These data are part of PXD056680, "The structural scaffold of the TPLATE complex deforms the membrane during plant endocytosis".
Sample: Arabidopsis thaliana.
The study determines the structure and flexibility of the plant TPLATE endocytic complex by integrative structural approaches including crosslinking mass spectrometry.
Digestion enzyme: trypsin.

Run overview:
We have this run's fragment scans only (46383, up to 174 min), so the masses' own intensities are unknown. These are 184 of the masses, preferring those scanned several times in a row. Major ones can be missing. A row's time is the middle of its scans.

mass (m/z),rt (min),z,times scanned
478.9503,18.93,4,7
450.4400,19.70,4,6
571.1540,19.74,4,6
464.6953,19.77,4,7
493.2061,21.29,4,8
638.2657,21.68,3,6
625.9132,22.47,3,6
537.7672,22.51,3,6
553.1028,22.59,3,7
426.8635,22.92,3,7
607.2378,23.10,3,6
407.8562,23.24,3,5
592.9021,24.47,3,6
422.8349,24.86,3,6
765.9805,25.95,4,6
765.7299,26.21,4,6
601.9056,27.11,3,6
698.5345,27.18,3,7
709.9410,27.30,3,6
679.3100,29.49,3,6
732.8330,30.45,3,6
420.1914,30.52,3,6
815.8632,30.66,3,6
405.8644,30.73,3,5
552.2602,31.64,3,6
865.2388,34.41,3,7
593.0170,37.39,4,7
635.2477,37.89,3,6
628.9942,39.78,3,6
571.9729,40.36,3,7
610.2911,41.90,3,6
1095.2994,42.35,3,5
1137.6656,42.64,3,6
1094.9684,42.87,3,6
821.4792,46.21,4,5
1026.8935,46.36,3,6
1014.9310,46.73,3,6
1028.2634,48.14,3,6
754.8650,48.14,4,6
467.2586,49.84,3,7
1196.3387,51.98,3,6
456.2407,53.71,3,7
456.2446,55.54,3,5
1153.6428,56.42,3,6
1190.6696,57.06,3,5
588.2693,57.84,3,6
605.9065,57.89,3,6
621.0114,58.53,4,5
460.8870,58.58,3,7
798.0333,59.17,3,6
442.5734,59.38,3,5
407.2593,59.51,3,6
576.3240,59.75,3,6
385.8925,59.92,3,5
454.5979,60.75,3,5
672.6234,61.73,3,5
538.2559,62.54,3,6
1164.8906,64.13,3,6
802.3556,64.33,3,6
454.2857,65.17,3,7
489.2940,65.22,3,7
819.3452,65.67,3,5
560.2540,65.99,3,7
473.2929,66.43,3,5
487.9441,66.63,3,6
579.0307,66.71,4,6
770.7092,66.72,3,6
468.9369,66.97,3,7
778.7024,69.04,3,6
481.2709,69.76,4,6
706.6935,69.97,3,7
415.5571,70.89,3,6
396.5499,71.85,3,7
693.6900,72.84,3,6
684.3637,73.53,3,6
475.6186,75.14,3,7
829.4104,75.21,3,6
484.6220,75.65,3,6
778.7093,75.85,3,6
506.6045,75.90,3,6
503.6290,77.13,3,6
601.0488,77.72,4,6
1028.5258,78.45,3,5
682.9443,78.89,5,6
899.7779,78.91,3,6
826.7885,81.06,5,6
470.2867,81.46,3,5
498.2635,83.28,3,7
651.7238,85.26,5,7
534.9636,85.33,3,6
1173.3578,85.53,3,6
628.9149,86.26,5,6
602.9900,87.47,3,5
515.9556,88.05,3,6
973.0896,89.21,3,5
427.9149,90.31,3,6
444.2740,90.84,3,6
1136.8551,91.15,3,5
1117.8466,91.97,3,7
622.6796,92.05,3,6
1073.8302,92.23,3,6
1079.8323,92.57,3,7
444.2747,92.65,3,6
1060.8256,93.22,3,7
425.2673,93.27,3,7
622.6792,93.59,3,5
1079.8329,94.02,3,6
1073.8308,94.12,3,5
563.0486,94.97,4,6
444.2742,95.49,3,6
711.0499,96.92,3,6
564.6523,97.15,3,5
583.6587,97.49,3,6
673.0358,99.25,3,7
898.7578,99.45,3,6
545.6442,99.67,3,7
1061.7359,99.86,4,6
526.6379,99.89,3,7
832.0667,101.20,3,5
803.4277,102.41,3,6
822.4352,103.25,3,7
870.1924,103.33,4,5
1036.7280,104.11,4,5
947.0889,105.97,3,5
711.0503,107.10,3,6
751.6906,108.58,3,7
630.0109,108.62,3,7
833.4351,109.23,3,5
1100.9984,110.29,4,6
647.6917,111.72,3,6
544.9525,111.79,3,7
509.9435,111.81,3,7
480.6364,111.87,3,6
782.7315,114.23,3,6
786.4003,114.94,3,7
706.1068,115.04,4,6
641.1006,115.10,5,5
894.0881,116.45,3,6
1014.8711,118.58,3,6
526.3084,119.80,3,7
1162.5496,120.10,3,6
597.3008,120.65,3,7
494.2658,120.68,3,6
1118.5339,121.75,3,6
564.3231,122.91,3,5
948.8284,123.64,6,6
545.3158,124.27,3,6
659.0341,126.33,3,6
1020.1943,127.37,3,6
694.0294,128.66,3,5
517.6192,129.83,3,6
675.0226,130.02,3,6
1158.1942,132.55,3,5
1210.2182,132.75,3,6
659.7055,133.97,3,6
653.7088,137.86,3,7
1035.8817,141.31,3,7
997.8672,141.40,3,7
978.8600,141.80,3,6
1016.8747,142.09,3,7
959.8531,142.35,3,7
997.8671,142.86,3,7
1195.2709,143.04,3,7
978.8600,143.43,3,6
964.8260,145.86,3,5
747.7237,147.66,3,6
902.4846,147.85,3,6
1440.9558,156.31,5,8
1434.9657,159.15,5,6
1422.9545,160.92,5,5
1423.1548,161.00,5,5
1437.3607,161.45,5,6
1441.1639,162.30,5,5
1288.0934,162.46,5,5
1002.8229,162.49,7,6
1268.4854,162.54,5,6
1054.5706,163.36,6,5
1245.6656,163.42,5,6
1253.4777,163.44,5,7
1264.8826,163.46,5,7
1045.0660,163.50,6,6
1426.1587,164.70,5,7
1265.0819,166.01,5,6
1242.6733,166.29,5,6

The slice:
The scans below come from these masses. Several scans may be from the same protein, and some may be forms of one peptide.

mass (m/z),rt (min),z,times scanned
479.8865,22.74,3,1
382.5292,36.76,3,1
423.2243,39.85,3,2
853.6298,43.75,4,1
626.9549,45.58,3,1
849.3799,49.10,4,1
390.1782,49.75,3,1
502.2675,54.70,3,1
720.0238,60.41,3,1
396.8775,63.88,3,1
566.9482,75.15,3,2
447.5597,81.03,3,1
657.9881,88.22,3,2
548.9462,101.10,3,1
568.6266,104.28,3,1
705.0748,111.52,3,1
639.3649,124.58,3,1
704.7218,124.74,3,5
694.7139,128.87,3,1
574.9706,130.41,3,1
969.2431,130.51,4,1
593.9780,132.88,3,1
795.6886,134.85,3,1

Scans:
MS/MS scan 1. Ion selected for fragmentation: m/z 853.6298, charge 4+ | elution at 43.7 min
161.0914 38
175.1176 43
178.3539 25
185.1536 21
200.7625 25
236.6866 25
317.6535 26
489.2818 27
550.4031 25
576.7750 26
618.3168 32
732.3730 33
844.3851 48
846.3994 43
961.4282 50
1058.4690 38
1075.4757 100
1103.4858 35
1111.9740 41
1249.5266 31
Interpretation: STTENNLHPGSDQPM[Oxidation]HQSSSAINDNNENTVR picked at isotope +1 [0.80]; or STTENNLHP[Oxidation]GSDQPMHQSSSAINDNNENTVR picked at isotope +1 [0.05]; or none of these [0.15]
Ions assigned under the best match:
| m/z | ion |
|---|---|
| 161.0914 | a2 |
| 175.1176 | y1 |
| 489.2818 | y4 |
| 618.3168 | y5 |
| 732.3730 | y6 |
| 846.3994 | y7 |
| 961.4282 | y8 |
| 1058.4690 | y9-NH3 |
| 1075.4757 | y9 |
| 1111.9740 | b21 2+ |

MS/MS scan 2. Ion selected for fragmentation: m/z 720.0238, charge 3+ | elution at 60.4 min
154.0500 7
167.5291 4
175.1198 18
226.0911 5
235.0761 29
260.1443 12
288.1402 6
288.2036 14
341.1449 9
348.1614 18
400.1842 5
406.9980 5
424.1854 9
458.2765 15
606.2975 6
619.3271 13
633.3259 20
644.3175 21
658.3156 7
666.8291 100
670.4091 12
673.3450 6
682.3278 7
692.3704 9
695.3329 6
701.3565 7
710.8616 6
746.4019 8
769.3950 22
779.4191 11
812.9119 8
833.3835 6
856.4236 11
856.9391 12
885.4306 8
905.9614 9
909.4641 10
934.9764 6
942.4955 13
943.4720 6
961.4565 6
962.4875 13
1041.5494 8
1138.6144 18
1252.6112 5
Interpretation: SM[Oxidation]IVSSPSTNPVYSPHPSVR [0.99]
Ions assigned:
| m/z | ion |
|---|---|
| 175.1198 | y1 |
| 235.0761 | b2 |
| 348.1614 | b3 |
| 400.1842 | int PSTN |
| 458.2765 | y4 |
| 769.3950 | y14 2+ |
| 779.4191 | y7 |
| 812.9119 | y15 2+ |
| 856.4236 | y16 2+ |
| 905.9614 | y17 2+ |
| 942.4955 | y8 |
| 962.4875 | y18 2+ |
| 1041.5494 | y9 |
| 1138.6144 | y10 |

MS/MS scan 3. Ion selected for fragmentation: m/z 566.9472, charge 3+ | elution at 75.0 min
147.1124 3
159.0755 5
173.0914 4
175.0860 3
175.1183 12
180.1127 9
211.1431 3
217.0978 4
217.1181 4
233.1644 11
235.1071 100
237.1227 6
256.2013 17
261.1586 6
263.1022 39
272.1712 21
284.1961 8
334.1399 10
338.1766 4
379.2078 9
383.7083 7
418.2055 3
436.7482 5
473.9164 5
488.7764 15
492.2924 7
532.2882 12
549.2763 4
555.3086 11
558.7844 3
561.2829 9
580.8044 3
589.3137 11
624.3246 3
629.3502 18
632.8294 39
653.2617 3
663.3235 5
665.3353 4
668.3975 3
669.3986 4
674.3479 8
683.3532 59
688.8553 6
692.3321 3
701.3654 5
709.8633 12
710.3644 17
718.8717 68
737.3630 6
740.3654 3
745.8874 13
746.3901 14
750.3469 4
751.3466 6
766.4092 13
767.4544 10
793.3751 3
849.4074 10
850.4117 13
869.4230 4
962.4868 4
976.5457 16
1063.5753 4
Interpretation: DFATSNSPLHHLGFR [0.90]
Ions assigned:
| m/z | ion |
|---|---|
| 173.0914 | int AT |
| 175.1183 | y1 |
| 211.1431 | int PL |
| 235.1071 | a2 |
| 263.1022 | b2 |
| 334.1399 | b3 |
| 379.2078 | y3 |
| 383.7083 | y6 2+ |
| 488.7764 | y8 2+ |
| 492.2924 | y4 |
| 532.2882 | y9 2+ |
| 580.8044 | y10-NH3 2+ |
| 589.3137 | y10 2+ |
| 629.3502 | y5 |
| 632.8294 | y11 2+ |
| 674.3479 | y12-H2O 2+ |
| 683.3532 | y12 2+ |
| 709.8633 | y13-H2O 2+ |
| 710.3644 | y13-NH3 2+ |
| 718.8717 | y13 2+ |
| 766.4092 | y6 |
| 976.5457 | y8 |
| 1063.5753 | y9 |

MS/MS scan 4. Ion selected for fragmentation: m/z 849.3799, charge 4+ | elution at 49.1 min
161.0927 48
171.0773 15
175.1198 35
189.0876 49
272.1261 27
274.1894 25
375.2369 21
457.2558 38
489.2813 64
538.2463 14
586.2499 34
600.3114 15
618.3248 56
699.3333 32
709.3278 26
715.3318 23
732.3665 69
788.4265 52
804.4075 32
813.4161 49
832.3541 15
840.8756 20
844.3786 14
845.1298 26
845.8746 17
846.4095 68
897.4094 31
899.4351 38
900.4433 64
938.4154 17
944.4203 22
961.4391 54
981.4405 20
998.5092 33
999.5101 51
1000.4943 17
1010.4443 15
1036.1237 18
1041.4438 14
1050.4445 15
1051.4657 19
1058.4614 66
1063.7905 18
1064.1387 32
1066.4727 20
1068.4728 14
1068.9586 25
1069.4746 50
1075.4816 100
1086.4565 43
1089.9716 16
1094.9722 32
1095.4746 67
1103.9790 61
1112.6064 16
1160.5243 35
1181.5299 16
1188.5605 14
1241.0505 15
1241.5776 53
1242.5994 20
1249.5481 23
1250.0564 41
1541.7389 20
Interpretation: STTENNLHPGSDQPMHQSSSAINDNNENTVR [0.99]
Ions assigned:
| m/z | ion |
|---|---|
| 161.0927 | a2 |
| 171.0773 | b2-H2O |
| 175.1198 | y1 |
| 189.0876 | b2 |
| 272.1261 | b3-H2O |
| 274.1894 | y2 |
| 375.2369 | y3 |
| 489.2813 | y4 |
| 538.2463 | y9 2+ |
| 600.3114 | y5-H2O |
| 618.3248 | y5 |
| 715.3318 | y6-NH3 |
| 732.3665 | y6 |
| 845.1298 | precursor-NH3 4+ |
| 846.4095 | y7 |
| 897.4094 | b8 |
| 944.4203 | y8-NH3 |
| 961.4391 | y8 |
| 981.4405 | b18 2+ |
| 1058.4614 | y9-NH3 |
| 1068.4728 | b20 2+ |
| 1069.4746 | y29 3+ |
| 1075.4816 | y9 |
| 1094.9722 | b21-H2O 2+ |
| 1095.4746 | b21-NH3 2+ |
| 1103.9790 | b21 2+ |
| 1160.5243 | b22 2+ |
| 1188.5605 | y10 |
| 1241.0505 | y23-NH3 2+ |
| 1241.5776 | y11-H2O |
| 1249.5481 | y23 2+ |
| 1250.0564 | y23 2+ isotope |

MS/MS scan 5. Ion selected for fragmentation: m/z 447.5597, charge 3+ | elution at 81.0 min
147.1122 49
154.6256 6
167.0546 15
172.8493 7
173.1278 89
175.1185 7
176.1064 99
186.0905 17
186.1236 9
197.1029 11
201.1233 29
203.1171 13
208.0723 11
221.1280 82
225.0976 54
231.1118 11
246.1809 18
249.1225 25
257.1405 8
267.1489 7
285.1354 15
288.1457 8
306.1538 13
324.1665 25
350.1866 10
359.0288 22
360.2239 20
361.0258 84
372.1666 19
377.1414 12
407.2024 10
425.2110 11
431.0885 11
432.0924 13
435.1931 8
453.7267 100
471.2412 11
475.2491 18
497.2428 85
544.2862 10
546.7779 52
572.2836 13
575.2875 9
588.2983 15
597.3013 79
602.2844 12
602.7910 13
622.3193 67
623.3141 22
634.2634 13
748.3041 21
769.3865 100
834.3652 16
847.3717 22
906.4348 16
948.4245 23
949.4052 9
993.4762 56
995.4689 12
Interpretation: FTVSHFFDNVK [0.99]
Ions assigned:
| m/z | ion |
|---|---|
| 147.1122 | y1 |
| 173.1278 | int TV-CO |
| 197.1029 | int SH-CO |
| 201.1233 | int TV |
| 221.1280 | a2 |
| 225.0976 | int SH |
| 231.1118 | b2-H2O |
| 246.1809 | y2 |
| 249.1225 | b2 |
| 257.1405 | int HF-CO |
| 285.1354 | int HF |
| 306.1538 | int VSH-H2O |
| 324.1665 | int VSH |
| 360.2239 | y3 |
| 372.1666 | int SHF |
| 425.2110 | int TVSH |
| 453.7267 | y7 2+ |
| 475.2491 | y4 |
| 497.2428 | y8 2+ |
| 544.2862 | a5 |
| 546.7779 | y9 2+ |
| 572.2836 | b5 |
| 588.2983 | y10-H2O 2+ |
| 597.3013 | y10 2+ |
| 622.3193 | y5 |
| 769.3865 | y6 |
| 993.4762 | y8 |

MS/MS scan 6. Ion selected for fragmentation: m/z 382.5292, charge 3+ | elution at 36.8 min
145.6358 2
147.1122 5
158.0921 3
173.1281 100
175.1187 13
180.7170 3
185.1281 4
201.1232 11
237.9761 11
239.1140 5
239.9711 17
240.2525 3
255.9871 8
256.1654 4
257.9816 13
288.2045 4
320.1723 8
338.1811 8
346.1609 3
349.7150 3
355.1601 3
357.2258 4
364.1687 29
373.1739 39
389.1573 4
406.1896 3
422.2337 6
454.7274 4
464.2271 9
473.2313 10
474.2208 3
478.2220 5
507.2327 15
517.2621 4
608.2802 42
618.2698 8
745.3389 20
Interpretation: SLSIHTTC[Carbamidomethyl]AR [0.99]
Ions assigned:
| m/z | ion |
|---|---|
| 158.0921 | y1-NH3 |
| 173.1281 | a2 |
| 175.1187 | y1 |
| 201.1232 | b2 |
| 239.1140 | int HT |
| 320.1723 | b6 2+ |
| 338.1811 | int SIH |
| 364.1687 | y6-H2O 2+ |
| 373.1739 | y6 2+ |
| 389.1573 | y3-NH3 |
| 406.1896 | y3 |
| 464.2271 | y8-H2O 2+ |
| 473.2313 | y8 2+ |
| 507.2327 | y4 |
| 608.2802 | y5 |
| 745.3389 | y6 |

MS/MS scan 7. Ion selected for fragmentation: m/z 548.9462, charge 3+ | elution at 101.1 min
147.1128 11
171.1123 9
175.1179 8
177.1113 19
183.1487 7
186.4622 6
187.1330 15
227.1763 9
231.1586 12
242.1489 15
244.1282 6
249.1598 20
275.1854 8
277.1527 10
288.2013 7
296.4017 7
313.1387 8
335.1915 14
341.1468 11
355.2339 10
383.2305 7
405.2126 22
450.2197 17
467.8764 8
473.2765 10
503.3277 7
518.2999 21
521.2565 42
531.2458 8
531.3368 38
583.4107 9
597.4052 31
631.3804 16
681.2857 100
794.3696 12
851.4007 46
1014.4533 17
Interpretation: YLQLLYGLC[Carbamidomethyl]ADSTK [0.99]
Ions assigned:
| m/z | ion |
|---|---|
| 147.1128 | y1 |
| 171.1123 | int GL |
| 227.1763 | int LL |
| 242.1489 | int LQ |
| 249.1598 | a2 |
| 277.1527 | b2 |
| 335.1915 | y3 |
| 341.1468 | y6 2+ |
| 355.2339 | int LQL |
| 405.2126 | b3 |
| 450.2197 | y4 |
| 518.2999 | b4 |
| 521.2565 | y5 |
| 631.3804 | b5 |
| 681.2857 | y6 |
| 794.3696 | y7 |
| 1014.4533 | y9 |

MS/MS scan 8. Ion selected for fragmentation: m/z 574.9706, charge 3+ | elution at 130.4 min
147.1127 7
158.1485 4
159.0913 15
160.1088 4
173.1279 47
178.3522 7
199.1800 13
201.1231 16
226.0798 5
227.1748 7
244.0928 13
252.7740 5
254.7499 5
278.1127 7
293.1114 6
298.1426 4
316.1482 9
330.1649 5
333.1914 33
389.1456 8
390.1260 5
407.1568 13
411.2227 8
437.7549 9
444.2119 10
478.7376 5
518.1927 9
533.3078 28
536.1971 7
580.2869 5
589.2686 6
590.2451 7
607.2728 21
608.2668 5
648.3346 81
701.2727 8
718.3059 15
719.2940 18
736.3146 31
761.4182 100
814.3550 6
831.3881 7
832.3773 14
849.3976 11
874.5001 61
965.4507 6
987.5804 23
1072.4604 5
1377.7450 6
Interpretation: SIENYEILLDSLWK [0.99]
Ions assigned:
| m/z | ion |
|---|---|
| 147.1127 | y1 |
| 159.0913 | immonium W |
| 173.1279 | a2 |
| 199.1800 | int IL-CO |
| 201.1231 | b2 |
| 226.0798 | int EN-H2O |
| 227.1748 | int IL |
| 244.0928 | int EN |
| 278.1127 | int NY |
| 293.1114 | int YE |
| 316.1482 | int LDS |
| 330.1649 | b3 |
| 333.1914 | y2 |
| 389.1456 | int ENY-H2O |
| 407.1568 | int ENY |
| 437.7549 | y7 2+ |
| 444.2119 | b4 |
| 533.3078 | y4 |
| 536.1971 | int ENYE |
| 590.2451 | b5-NH3 |
| 607.2728 | b5 |
| 648.3346 | y5 |
| 718.3059 | b6-H2O |
| 719.2940 | b6-NH3 |
| 736.3146 | b6 |
| 761.4182 | y6 |
| 831.3881 | b7-H2O |
| 832.3773 | b7-NH3 |
| 849.3976 | b7 |
| 874.5001 | y7 |
| 987.5804 | y8 |

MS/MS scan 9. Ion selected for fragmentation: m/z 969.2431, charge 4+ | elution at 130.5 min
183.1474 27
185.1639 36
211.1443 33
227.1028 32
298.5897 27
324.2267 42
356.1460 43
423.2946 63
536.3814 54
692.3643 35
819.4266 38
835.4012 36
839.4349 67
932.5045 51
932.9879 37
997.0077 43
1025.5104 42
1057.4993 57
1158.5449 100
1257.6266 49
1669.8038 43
Interpretation: VLPLLPSDNPGIQHQAPANLEGPEEVTSMFDSIVMK [0.60]; or none of these [0.40]
Ions assigned:
| m/z | ion |
|---|---|
| 183.1474 | int LP-CO |
| 185.1639 | a2 |
| 211.1443 | int LP |
| 227.1028 | int PE |
| 324.2267 | int LPL |
| 356.1460 | int PEE |
| 423.2946 | b4 |
| 536.3814 | b5 |
| 692.3643 | y6 |
| 835.4012 | y15 2+ |
| 839.4349 | y7 |
| 932.5045 | b9-NH3 |
| 1057.4993 | y9 |
| 1158.5449 | y10 |
| 1257.6266 | y11 |
| 1669.8038 | y15 |

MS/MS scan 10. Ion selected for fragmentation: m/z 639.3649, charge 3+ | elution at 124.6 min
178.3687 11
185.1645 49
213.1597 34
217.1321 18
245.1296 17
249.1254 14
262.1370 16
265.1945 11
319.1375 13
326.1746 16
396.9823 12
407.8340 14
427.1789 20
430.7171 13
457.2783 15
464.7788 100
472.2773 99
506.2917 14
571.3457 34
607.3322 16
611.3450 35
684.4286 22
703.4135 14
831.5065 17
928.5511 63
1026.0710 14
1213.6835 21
Interpretation: LVLTFEPSTPFLVPLDK [0.99]
Ions assigned:
| m/z | ion |
|---|---|
| 185.1645 | a2 |
| 213.1597 | b2 |
| 217.1321 | int PF-CO |
| 245.1296 | int PF |
| 249.1254 | int TF |
| 262.1370 | y2 |
| 457.2783 | int PFLV |
| 464.7788 | y8 2+ |
| 472.2773 | y4 |
| 571.3457 | y5 |
| 684.4286 | y6 |
| 928.5511 | y8 |
| 1213.6835 | y11 |

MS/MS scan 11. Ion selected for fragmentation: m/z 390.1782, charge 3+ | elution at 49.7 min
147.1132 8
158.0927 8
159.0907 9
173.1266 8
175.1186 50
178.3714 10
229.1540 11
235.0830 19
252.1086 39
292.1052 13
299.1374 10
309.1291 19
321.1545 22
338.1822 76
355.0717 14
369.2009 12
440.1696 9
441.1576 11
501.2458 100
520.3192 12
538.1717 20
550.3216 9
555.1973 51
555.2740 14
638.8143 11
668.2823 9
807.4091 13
Interpretation: NHGMDIYYR [0.99]
Ions assigned:
| m/z | ion |
|---|---|
| 158.0927 | y1-NH3 |
| 175.1186 | y1 |
| 235.0830 | b2-NH3 |
| 252.1086 | b2 |
| 292.1052 | b3-NH3 |
| 309.1291 | b3 |
| 321.1545 | y2-NH3 |
| 338.1822 | y2 |
| 440.1696 | b4 |
| 441.1576 | int HGMD |
| 501.2458 | y3 |
| 538.1717 | b5-NH3 |
| 555.1973 | b5 |
| 668.2823 | b6 |

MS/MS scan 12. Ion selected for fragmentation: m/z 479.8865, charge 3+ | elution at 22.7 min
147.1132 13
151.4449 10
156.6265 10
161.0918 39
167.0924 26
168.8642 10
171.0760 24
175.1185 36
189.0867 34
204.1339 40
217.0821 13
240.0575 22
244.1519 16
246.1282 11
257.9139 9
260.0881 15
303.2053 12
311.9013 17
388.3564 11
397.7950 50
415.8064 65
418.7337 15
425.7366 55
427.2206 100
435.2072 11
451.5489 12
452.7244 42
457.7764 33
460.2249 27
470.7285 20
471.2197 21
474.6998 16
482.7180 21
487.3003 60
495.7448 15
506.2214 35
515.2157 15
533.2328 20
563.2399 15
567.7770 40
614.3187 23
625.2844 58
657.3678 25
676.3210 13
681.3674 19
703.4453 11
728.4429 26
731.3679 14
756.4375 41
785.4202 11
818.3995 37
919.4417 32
Interpretation: STDGSATSEDPSKR [0.99]
Ions assigned:
| m/z | ion |
|---|---|
| 161.0918 | a2 |
| 171.0760 | b2-H2O |
| 175.1185 | y1 |
| 189.0867 | b2 |
| 244.1519 | y4 2+ |
| 260.0881 | int DGS |
| 460.2249 | y8 2+ |
| 487.3003 | y4 |
| 495.7448 | y9 2+ |
| 567.7770 | y11 2+ |
| 625.2844 | y12 2+ |
| 731.3679 | y6 |
| 818.3995 | y7 |
| 919.4417 | y8 |

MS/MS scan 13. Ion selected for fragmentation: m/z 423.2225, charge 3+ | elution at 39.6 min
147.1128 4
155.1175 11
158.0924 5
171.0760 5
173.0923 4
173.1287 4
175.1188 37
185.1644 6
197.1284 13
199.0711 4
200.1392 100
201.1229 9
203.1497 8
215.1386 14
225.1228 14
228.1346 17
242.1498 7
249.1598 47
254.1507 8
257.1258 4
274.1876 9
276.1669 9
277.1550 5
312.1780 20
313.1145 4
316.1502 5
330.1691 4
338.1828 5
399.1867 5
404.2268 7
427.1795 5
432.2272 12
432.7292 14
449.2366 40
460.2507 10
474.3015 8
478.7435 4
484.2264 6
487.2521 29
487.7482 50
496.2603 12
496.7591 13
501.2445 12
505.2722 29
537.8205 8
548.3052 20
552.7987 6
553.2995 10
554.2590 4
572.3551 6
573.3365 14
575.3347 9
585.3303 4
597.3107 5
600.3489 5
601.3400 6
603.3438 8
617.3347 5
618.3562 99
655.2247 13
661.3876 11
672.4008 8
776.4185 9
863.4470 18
Interpretation: YLQSDLVHHR [0.99]
Ions assigned:
| m/z | ion |
|---|---|
| 158.0924 | y1-NH3 |
| 175.1188 | y1 |
| 225.1228 | y3 2+ |
| 249.1598 | a2 |
| 277.1550 | b2 |
| 312.1780 | y2 |
| 316.1502 | int SDL |
| 432.2272 | y7 2+ |
| 432.7292 | y7 2+ isotope |
| 449.2366 | y3 |
| 478.7435 | b8 2+ |
| 487.2521 | y8-H2O 2+ |
| 487.7482 | y8-NH3 2+ |
| 496.2603 | y8 2+ |
| 496.7591 | y8 2+ isotope |
| 548.3052 | y4 |
| 552.7987 | y9 2+ |
| 661.3876 | y5 |
| 776.4185 | y6 |
| 863.4470 | y7 |

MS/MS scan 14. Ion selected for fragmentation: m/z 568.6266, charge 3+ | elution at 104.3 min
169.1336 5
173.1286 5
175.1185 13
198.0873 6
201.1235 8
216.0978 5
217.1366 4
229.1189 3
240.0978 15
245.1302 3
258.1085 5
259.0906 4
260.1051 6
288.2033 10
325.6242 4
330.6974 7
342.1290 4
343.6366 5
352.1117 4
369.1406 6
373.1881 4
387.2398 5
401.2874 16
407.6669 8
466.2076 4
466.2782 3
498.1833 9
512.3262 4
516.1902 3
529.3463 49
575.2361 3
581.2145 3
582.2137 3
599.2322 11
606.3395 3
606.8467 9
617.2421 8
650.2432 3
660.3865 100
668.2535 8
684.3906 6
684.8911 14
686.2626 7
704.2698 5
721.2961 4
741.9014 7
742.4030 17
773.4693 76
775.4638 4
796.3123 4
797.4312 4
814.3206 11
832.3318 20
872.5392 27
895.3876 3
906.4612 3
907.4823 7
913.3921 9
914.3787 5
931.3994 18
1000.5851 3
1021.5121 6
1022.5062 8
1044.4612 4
Interpretation: EQEETSQVLMQILR [0.99]
Ions assigned:
| m/z | ion |
|---|---|
| 175.1185 | y1 |
| 198.0873 | int SQ-H2O |
| 216.0978 | int SQ |
| 217.1366 | int LM-CO |
| 240.0978 | b2-H2O |
| 245.1302 | int LM |
| 258.1085 | b2 |
| 259.0906 | int EE |
| 260.1051 | int MQ |
| 288.2033 | y2 |
| 330.6974 | y5 2+ |
| 369.1406 | b3-H2O |
| 373.1881 | int LMQ |
| 387.2398 | y6 2+ |
| 401.2874 | y3 |
| 498.1833 | b4-H2O |
| 516.1902 | b4 |
| 529.3463 | y4 |
| 599.2322 | b5-H2O |
| 617.2421 | b5 |
| 660.3865 | y5 |
| 686.2626 | b6-H2O |
| 704.2698 | b6 |
| 773.4693 | y6 |
| 814.3206 | b7-H2O |
| 832.3318 | b7 |
| 872.5392 | y7 |
| 913.3921 | b8-H2O |
| 914.3787 | b8-NH3 |
| 931.3994 | b8 |

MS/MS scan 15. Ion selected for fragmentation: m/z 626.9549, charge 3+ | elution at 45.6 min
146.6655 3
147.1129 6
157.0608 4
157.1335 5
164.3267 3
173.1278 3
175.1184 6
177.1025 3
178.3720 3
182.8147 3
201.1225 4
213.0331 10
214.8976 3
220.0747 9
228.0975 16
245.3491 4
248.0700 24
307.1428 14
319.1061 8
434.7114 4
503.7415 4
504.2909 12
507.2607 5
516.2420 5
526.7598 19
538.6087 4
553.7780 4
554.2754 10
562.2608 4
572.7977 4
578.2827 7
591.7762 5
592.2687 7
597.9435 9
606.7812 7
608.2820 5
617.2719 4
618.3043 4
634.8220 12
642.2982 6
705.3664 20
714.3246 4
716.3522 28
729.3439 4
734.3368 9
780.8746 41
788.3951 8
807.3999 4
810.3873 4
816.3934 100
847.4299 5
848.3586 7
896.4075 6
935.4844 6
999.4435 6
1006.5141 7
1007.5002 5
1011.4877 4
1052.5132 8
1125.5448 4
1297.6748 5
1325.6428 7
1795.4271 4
Interpretation: SC[Carbamidomethyl]AEYIRPHEESIC[Carbamidomethyl]K [0.99]
Ions assigned:
| m/z | ion |
|---|---|
| 147.1129 | y1 |
| 173.1278 | int SI-CO |
| 201.1225 | int SI |
| 220.0747 | a2 |
| 248.0700 | b2 |
| 307.1428 | y2 |
| 319.1061 | b3 |
| 507.2607 | y4 |
| 578.2827 | y9 2+ |
| 597.9435 | y14 3+ |
| 634.8220 | y10 2+ |
| 716.3522 | y11 2+ |
| 780.8746 | y12 2+ |
| 816.3934 | y13 2+ |
| 896.4075 | y14 2+ |
| 999.4435 | y8 |

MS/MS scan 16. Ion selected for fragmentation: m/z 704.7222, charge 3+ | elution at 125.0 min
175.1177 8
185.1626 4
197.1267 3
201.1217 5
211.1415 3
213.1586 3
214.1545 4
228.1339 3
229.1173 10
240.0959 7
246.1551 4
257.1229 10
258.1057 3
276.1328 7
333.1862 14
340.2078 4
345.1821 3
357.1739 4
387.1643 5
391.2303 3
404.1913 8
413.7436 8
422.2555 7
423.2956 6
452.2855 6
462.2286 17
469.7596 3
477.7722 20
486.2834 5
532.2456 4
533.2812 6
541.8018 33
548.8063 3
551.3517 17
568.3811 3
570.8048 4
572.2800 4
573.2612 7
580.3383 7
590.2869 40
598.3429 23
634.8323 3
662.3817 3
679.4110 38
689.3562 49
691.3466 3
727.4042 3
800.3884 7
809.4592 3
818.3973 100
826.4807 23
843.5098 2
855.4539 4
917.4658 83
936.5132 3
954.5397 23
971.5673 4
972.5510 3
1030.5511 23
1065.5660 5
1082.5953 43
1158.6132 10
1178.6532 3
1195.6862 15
Interpretation: VPLLQQFQQLVEVQESAR [0.95]
Ions assigned:
| m/z | ion |
|---|---|
| 175.1177 | y1 |
| 185.1626 | int LV-CO |
| 197.1267 | b2 |
| 201.1217 | int VE-CO |
| 211.1415 | int PL |
| 213.1586 | int LV |
| 228.1339 | int VQ |
| 229.1173 | int VE |
| 240.0959 | int QE-H2O |
| 246.1551 | y2 |
| 257.1229 | int QQ |
| 258.1057 | int QE |
| 276.1328 | int QF |
| 333.1862 | y3 |
| 345.1821 | y6 2+ |
| 357.1739 | int EVQ |
| 404.1913 | int QQF |
| 423.2956 | b4 |
| 452.2855 | int PLLQ |
| 462.2286 | y4 |
| 532.2456 | int QQFQ |
| 551.3517 | b5 |
| 570.8048 | y10-H2O 2+ |
| 572.2800 | y5-H2O |
| 573.2612 | y5-NH3 |
| 590.2869 | y5 |
| 634.8323 | y11-H2O 2+ |
| 662.3817 | b6-NH3 |
| 679.4110 | b6 |
| 689.3562 | y6 |
| 800.3884 | y7-H2O |
| 809.4592 | b7-NH3 |
| 818.3973 | y7 |
| 826.4807 | b7 |
| 917.4658 | y8 |
| 954.5397 | b8 |
| 1030.5511 | y9 |
| 1065.5660 | b9-NH3 |
| 1082.5953 | b9 |
| 1158.6132 | y10 |
| 1178.6532 | b10-NH3 |
| 1195.6862 | b10 |

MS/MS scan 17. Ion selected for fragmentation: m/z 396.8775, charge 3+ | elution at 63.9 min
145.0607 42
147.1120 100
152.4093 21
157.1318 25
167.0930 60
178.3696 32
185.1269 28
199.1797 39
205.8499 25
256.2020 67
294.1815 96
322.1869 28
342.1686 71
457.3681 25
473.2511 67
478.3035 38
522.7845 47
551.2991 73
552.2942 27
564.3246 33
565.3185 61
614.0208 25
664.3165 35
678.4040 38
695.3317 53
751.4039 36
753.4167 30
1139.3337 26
Interpretation: SGVH[Carbamidomethyl]C[Carbamidomethyl]LALFK [0.90]
Ions assigned:
| m/z | ion |
|---|---|
| 145.0607 | b2 |
| 147.1120 | y1 |
| 294.1815 | y2 |
| 473.2511 | y7 2+ |
| 478.3035 | y4 |
| 522.7845 | y8 2+ |
| 551.2991 | y9 2+ |
| 751.4039 | y6 |

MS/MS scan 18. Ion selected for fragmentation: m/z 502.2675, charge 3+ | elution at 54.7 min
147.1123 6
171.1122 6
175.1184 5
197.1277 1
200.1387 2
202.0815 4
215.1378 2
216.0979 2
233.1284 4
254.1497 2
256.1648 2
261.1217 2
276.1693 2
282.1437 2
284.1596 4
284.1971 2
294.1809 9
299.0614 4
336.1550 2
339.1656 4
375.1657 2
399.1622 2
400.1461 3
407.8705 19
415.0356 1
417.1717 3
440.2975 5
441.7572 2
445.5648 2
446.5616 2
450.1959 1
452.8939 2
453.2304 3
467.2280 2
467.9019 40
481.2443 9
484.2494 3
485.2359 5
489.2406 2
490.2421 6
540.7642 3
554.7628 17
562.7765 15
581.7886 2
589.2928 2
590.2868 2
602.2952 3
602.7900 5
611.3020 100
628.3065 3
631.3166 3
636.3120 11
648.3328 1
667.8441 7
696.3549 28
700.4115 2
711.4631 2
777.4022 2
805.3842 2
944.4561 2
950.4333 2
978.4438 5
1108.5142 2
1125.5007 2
Interpretation: LGLPYNTTAENRR [0.99]
Ions assigned:
| m/z | ion |
|---|---|
| 171.1122 | b2 |
| 175.1184 | y1 |
| 216.0979 | int NT |
| 233.1284 | int PY-CO |
| 261.1217 | int PY |
| 284.1971 | b3 |
| 375.1657 | int PYN |
| 407.8705 | y10 3+ |
| 445.5648 | y11 3+ |
| 481.2443 | y8 2+ |
| 562.7765 | y9 2+ |
| 602.2952 | y10-H2O 2+ |
| 602.7900 | y10-NH3 2+ |
| 611.3020 | y10 2+ |
| 667.8441 | y11 2+ |
| 696.3549 | y12 2+ |
| 944.4561 | y8-NH3 |

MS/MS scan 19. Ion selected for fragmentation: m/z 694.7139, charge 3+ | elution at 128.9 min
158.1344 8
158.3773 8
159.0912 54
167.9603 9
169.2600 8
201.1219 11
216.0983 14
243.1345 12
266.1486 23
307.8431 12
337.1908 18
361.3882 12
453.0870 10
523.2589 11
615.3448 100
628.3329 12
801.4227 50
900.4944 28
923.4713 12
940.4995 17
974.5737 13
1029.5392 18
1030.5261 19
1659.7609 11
Interpretation: QALDLLSQALEVWPSANVK [0.90]
Ions assigned:
| m/z | ion |
|---|---|
| 159.0912 | immonium W |
| 201.1219 | int LS |
| 216.0983 | int SQ |
| 243.1345 | int LE |
| 615.3448 | y6 |
| 801.4227 | y7 |
| 900.4944 | y8 |
| 923.4713 | b9-NH3 |
| 940.4995 | b9 |
| 1029.5392 | y9 |

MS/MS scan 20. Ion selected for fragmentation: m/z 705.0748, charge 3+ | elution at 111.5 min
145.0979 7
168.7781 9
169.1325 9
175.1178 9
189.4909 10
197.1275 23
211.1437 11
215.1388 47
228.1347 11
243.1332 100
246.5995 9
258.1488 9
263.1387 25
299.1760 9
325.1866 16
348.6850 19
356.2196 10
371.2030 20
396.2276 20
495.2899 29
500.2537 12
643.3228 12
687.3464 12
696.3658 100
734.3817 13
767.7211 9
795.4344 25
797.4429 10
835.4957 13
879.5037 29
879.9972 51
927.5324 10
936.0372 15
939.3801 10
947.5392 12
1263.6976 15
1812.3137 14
Interpretation: LELPVQAVLNLQVPVEHSK [0.90]
Ions assigned:
| m/z | ion |
|---|---|
| 169.1325 | int PV-CO |
| 197.1275 | int PV |
| 211.1437 | int LP |
| 215.1388 | a2 |
| 228.1347 | int VQ |
| 243.1332 | b2 |
| 325.1866 | int PVQ |
| 348.6850 | y6 2+ |
| 356.2196 | b3 |
| 371.2030 | y3 |
| 495.2899 | int PVQAV |
| 500.2537 | y4 |
| 696.3658 | y6 |
| 795.4344 | y7 |
| 879.5037 | y16 2+ |
| 927.5324 | y17-NH3 2+ |
| 936.0372 | y17 2+ |
| 1263.6976 | y11 |

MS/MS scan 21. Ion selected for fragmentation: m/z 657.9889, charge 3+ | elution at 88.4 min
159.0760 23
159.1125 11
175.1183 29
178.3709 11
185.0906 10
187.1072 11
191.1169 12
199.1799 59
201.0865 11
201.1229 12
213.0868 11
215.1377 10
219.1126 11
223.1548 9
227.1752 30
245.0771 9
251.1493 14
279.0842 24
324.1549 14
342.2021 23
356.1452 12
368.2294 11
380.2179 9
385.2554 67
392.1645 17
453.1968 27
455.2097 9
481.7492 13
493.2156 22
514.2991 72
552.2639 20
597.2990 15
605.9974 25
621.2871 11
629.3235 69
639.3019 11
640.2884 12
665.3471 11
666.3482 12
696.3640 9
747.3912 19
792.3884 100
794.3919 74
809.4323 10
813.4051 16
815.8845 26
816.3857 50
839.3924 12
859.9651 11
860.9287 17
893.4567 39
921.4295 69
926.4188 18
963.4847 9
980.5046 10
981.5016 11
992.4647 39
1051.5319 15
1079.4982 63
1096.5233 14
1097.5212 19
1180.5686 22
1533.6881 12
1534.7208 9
Interpretation: LLDPPEEVSAEYDEPLR [0.99]
Ions assigned:
| m/z | ion |
|---|---|
| 159.0760 | int SA |
| 159.1125 | int VS-CO |
| 175.1183 | y1 |
| 185.0906 | int DP-CO |
| 187.1072 | int VS |
| 199.1799 | a2 |
| 201.0865 | int AE |
| 213.0868 | int DP |
| 227.1752 | b2 |
| 245.0771 | int DE |
| 324.1549 | int PPE |
| 342.2021 | b3 |
| 356.1452 | int PEE |
| 368.2294 | y3-NH3 |
| 385.2554 | y3 |
| 453.1968 | int PPEE |
| 455.2097 | int PEEV |
| 514.2991 | y4 |
| 552.2639 | int PPEEV |
| 629.3235 | y5 |
| 639.3019 | int PPEEVS |
| 665.3471 | b6 |
| 792.3884 | y6 |
| 794.3919 | b7 |
| 815.8845 | y14 2+ |
| 816.3857 | y14 2+ isotope |
| 893.4567 | b8 |
| 921.4295 | y7 |
| 980.5046 | b9 |
| 981.5016 | b9 isotope |
| 992.4647 | y8 |
| 1051.5319 | b10 |
| 1079.4982 | y9 |
| 1180.5686 | b11 |
| 1533.6881 | y13 |

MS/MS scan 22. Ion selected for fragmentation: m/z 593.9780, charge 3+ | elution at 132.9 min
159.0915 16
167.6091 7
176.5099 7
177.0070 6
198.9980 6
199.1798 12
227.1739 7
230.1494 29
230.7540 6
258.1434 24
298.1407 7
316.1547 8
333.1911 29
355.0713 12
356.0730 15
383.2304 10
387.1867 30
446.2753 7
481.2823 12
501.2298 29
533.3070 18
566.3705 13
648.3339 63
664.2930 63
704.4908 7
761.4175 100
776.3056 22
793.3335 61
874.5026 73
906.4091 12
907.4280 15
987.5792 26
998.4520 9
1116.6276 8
Against scan 8, the neutral mass is about 57.02 Da heavier. The peaks in common include scan 8's y2, y4, y5, y6, y7 and y8. Shifted by that mass: that scan's b2 to 258.1434, b3 to 387.1867, b4 to 501.2298, b5 to 664.2930, b6 to 793.3335.
Interpretation: [Carbamidomethyl]-SIENYEILLDSLWK [0.75]; or none of these [0.25]
Ions assigned:
| m/z | ion |
|---|---|
| 159.0915 | immonium W |
| 199.1798 | int IL-CO |
| 227.1739 | int IL |
| 230.1494 | a2 |
| 258.1434 | b2 |
| 316.1547 | y5-NH3 2+ |
| 333.1911 | y2 |
| 387.1867 | b3 |
| 446.2753 | y3 |
| 501.2298 | b4 |
| 533.3070 | y4 |
| 648.3339 | y5 |
| 664.2930 | b5 |
| 761.4175 | y6 |
| 776.3056 | b6-NH3 |
| 793.3335 | b6 |
| 874.5026 | y7 |
| 987.5792 | y8 |
| 1116.6276 | y9 |

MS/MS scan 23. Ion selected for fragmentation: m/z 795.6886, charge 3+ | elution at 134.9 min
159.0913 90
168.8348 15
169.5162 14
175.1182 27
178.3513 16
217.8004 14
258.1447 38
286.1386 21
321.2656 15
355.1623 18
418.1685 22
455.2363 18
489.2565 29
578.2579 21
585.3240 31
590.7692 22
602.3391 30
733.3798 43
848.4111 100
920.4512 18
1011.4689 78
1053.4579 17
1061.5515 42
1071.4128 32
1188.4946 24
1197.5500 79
Interpretation: TPNEWDNMTVWYDMLQWR [0.90]
Ions assigned:
| m/z | ion |
|---|---|
| 159.0913 | immonium W |
| 175.1182 | y1 |
| 489.2565 | y3 |
| 590.7692 | y8-NH3 2+ |
| 602.3391 | y4 |
| 733.3798 | y5 |
| 848.4111 | y6 |
| 1011.4689 | y7 |
| 1071.4128 | b9-H2O |
| 1188.4946 | b10 |
| 1197.5500 | y8 |

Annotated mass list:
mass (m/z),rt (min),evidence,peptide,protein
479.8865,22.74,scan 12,STDGSATSEDPSKR,TRA1A
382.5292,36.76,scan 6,SLSIHTTC[Carbamidomethyl]AR,TRA1A
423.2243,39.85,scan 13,YLQSDLVHHR,TRA1A
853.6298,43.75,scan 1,STTENNLHPGSDQPM[Oxidation]HQSSSAINDNNENTVR picked at isotope +1 (site uncertain),TRA1A
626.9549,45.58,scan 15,SC[Carbamidomethyl]AEYIRPHEESIC[Carbamidomethyl]K,TRA1A
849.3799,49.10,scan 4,STTENNLHPGSDQPMHQSSSAINDNNENTVR,TRA1A
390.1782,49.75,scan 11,NHGMDIYYR,TRA1A
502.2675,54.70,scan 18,LGLPYNTTAENRR,TRA1A
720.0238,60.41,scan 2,SM[Oxidation]IVSSPSTNPVYSPHPSVR,TRA1A
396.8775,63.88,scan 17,SGVH[Carbamidomethyl]C[Carbamidomethyl]LALFK,TRA1A
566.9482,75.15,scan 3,DFATSNSPLHHLGFR,TRA1A
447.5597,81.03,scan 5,FTVSHFFDNVK,TRA1A
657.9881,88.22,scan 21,LLDPPEEVSAEYDEPLR,TRA1A
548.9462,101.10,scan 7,YLQLLYGLC[Carbamidomethyl]ADSTK,TRA1A
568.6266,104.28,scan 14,EQEETSQVLMQILR,TRA1A
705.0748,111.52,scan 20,LELPVQAVLNLQVPVEHSK,TRA1A
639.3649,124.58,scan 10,LVLTFEPSTPFLVPLDK,TRA1A
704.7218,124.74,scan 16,VPLLQQFQQLVEVQESAR,TRA1A
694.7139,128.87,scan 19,QALDLLSQALEVWPSANVK,TRA1A
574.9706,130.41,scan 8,SIENYEILLDSLWK,TRA1A
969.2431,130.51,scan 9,VLPLLPSDNPGIQHQAPANLEGPEEVTSMFDSIVMK (uncertain),"TRA1A, if the peptide is right"
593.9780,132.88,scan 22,[Carbamidomethyl]-SIENYEILLDSLWK (uncertain),"TRA1A, if the peptide is right"
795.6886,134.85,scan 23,TPNEWDNMTVWYDMLQWR,TRA1A

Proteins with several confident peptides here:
- Scans 1, 2, 3, 4, 5, 6, 7, 8, 10, 11, 12, 13, 14, 15, 16, 17, 18, 19, 20, 21 and 23: 20 peptides of Phosphatidylinositol 3-and 4-kinase family protein with FAT domain-containing protein (TRA1A, F4IPJ1). These scans cover residues 152-162, 269-283, 383-392, 456-474, 540-549, 852-868, 881-889, 1088-1107, 1174-1187, 1792-1808, 1821-1830, 1964-1976, 2023-2036, 2107-2125, 2416-2429, 2781-2794, 2864-2881, 2919-2936, 2949-2963 and 3262-3292 of its 3858 residues. Scans 9 and 22 may belong here too.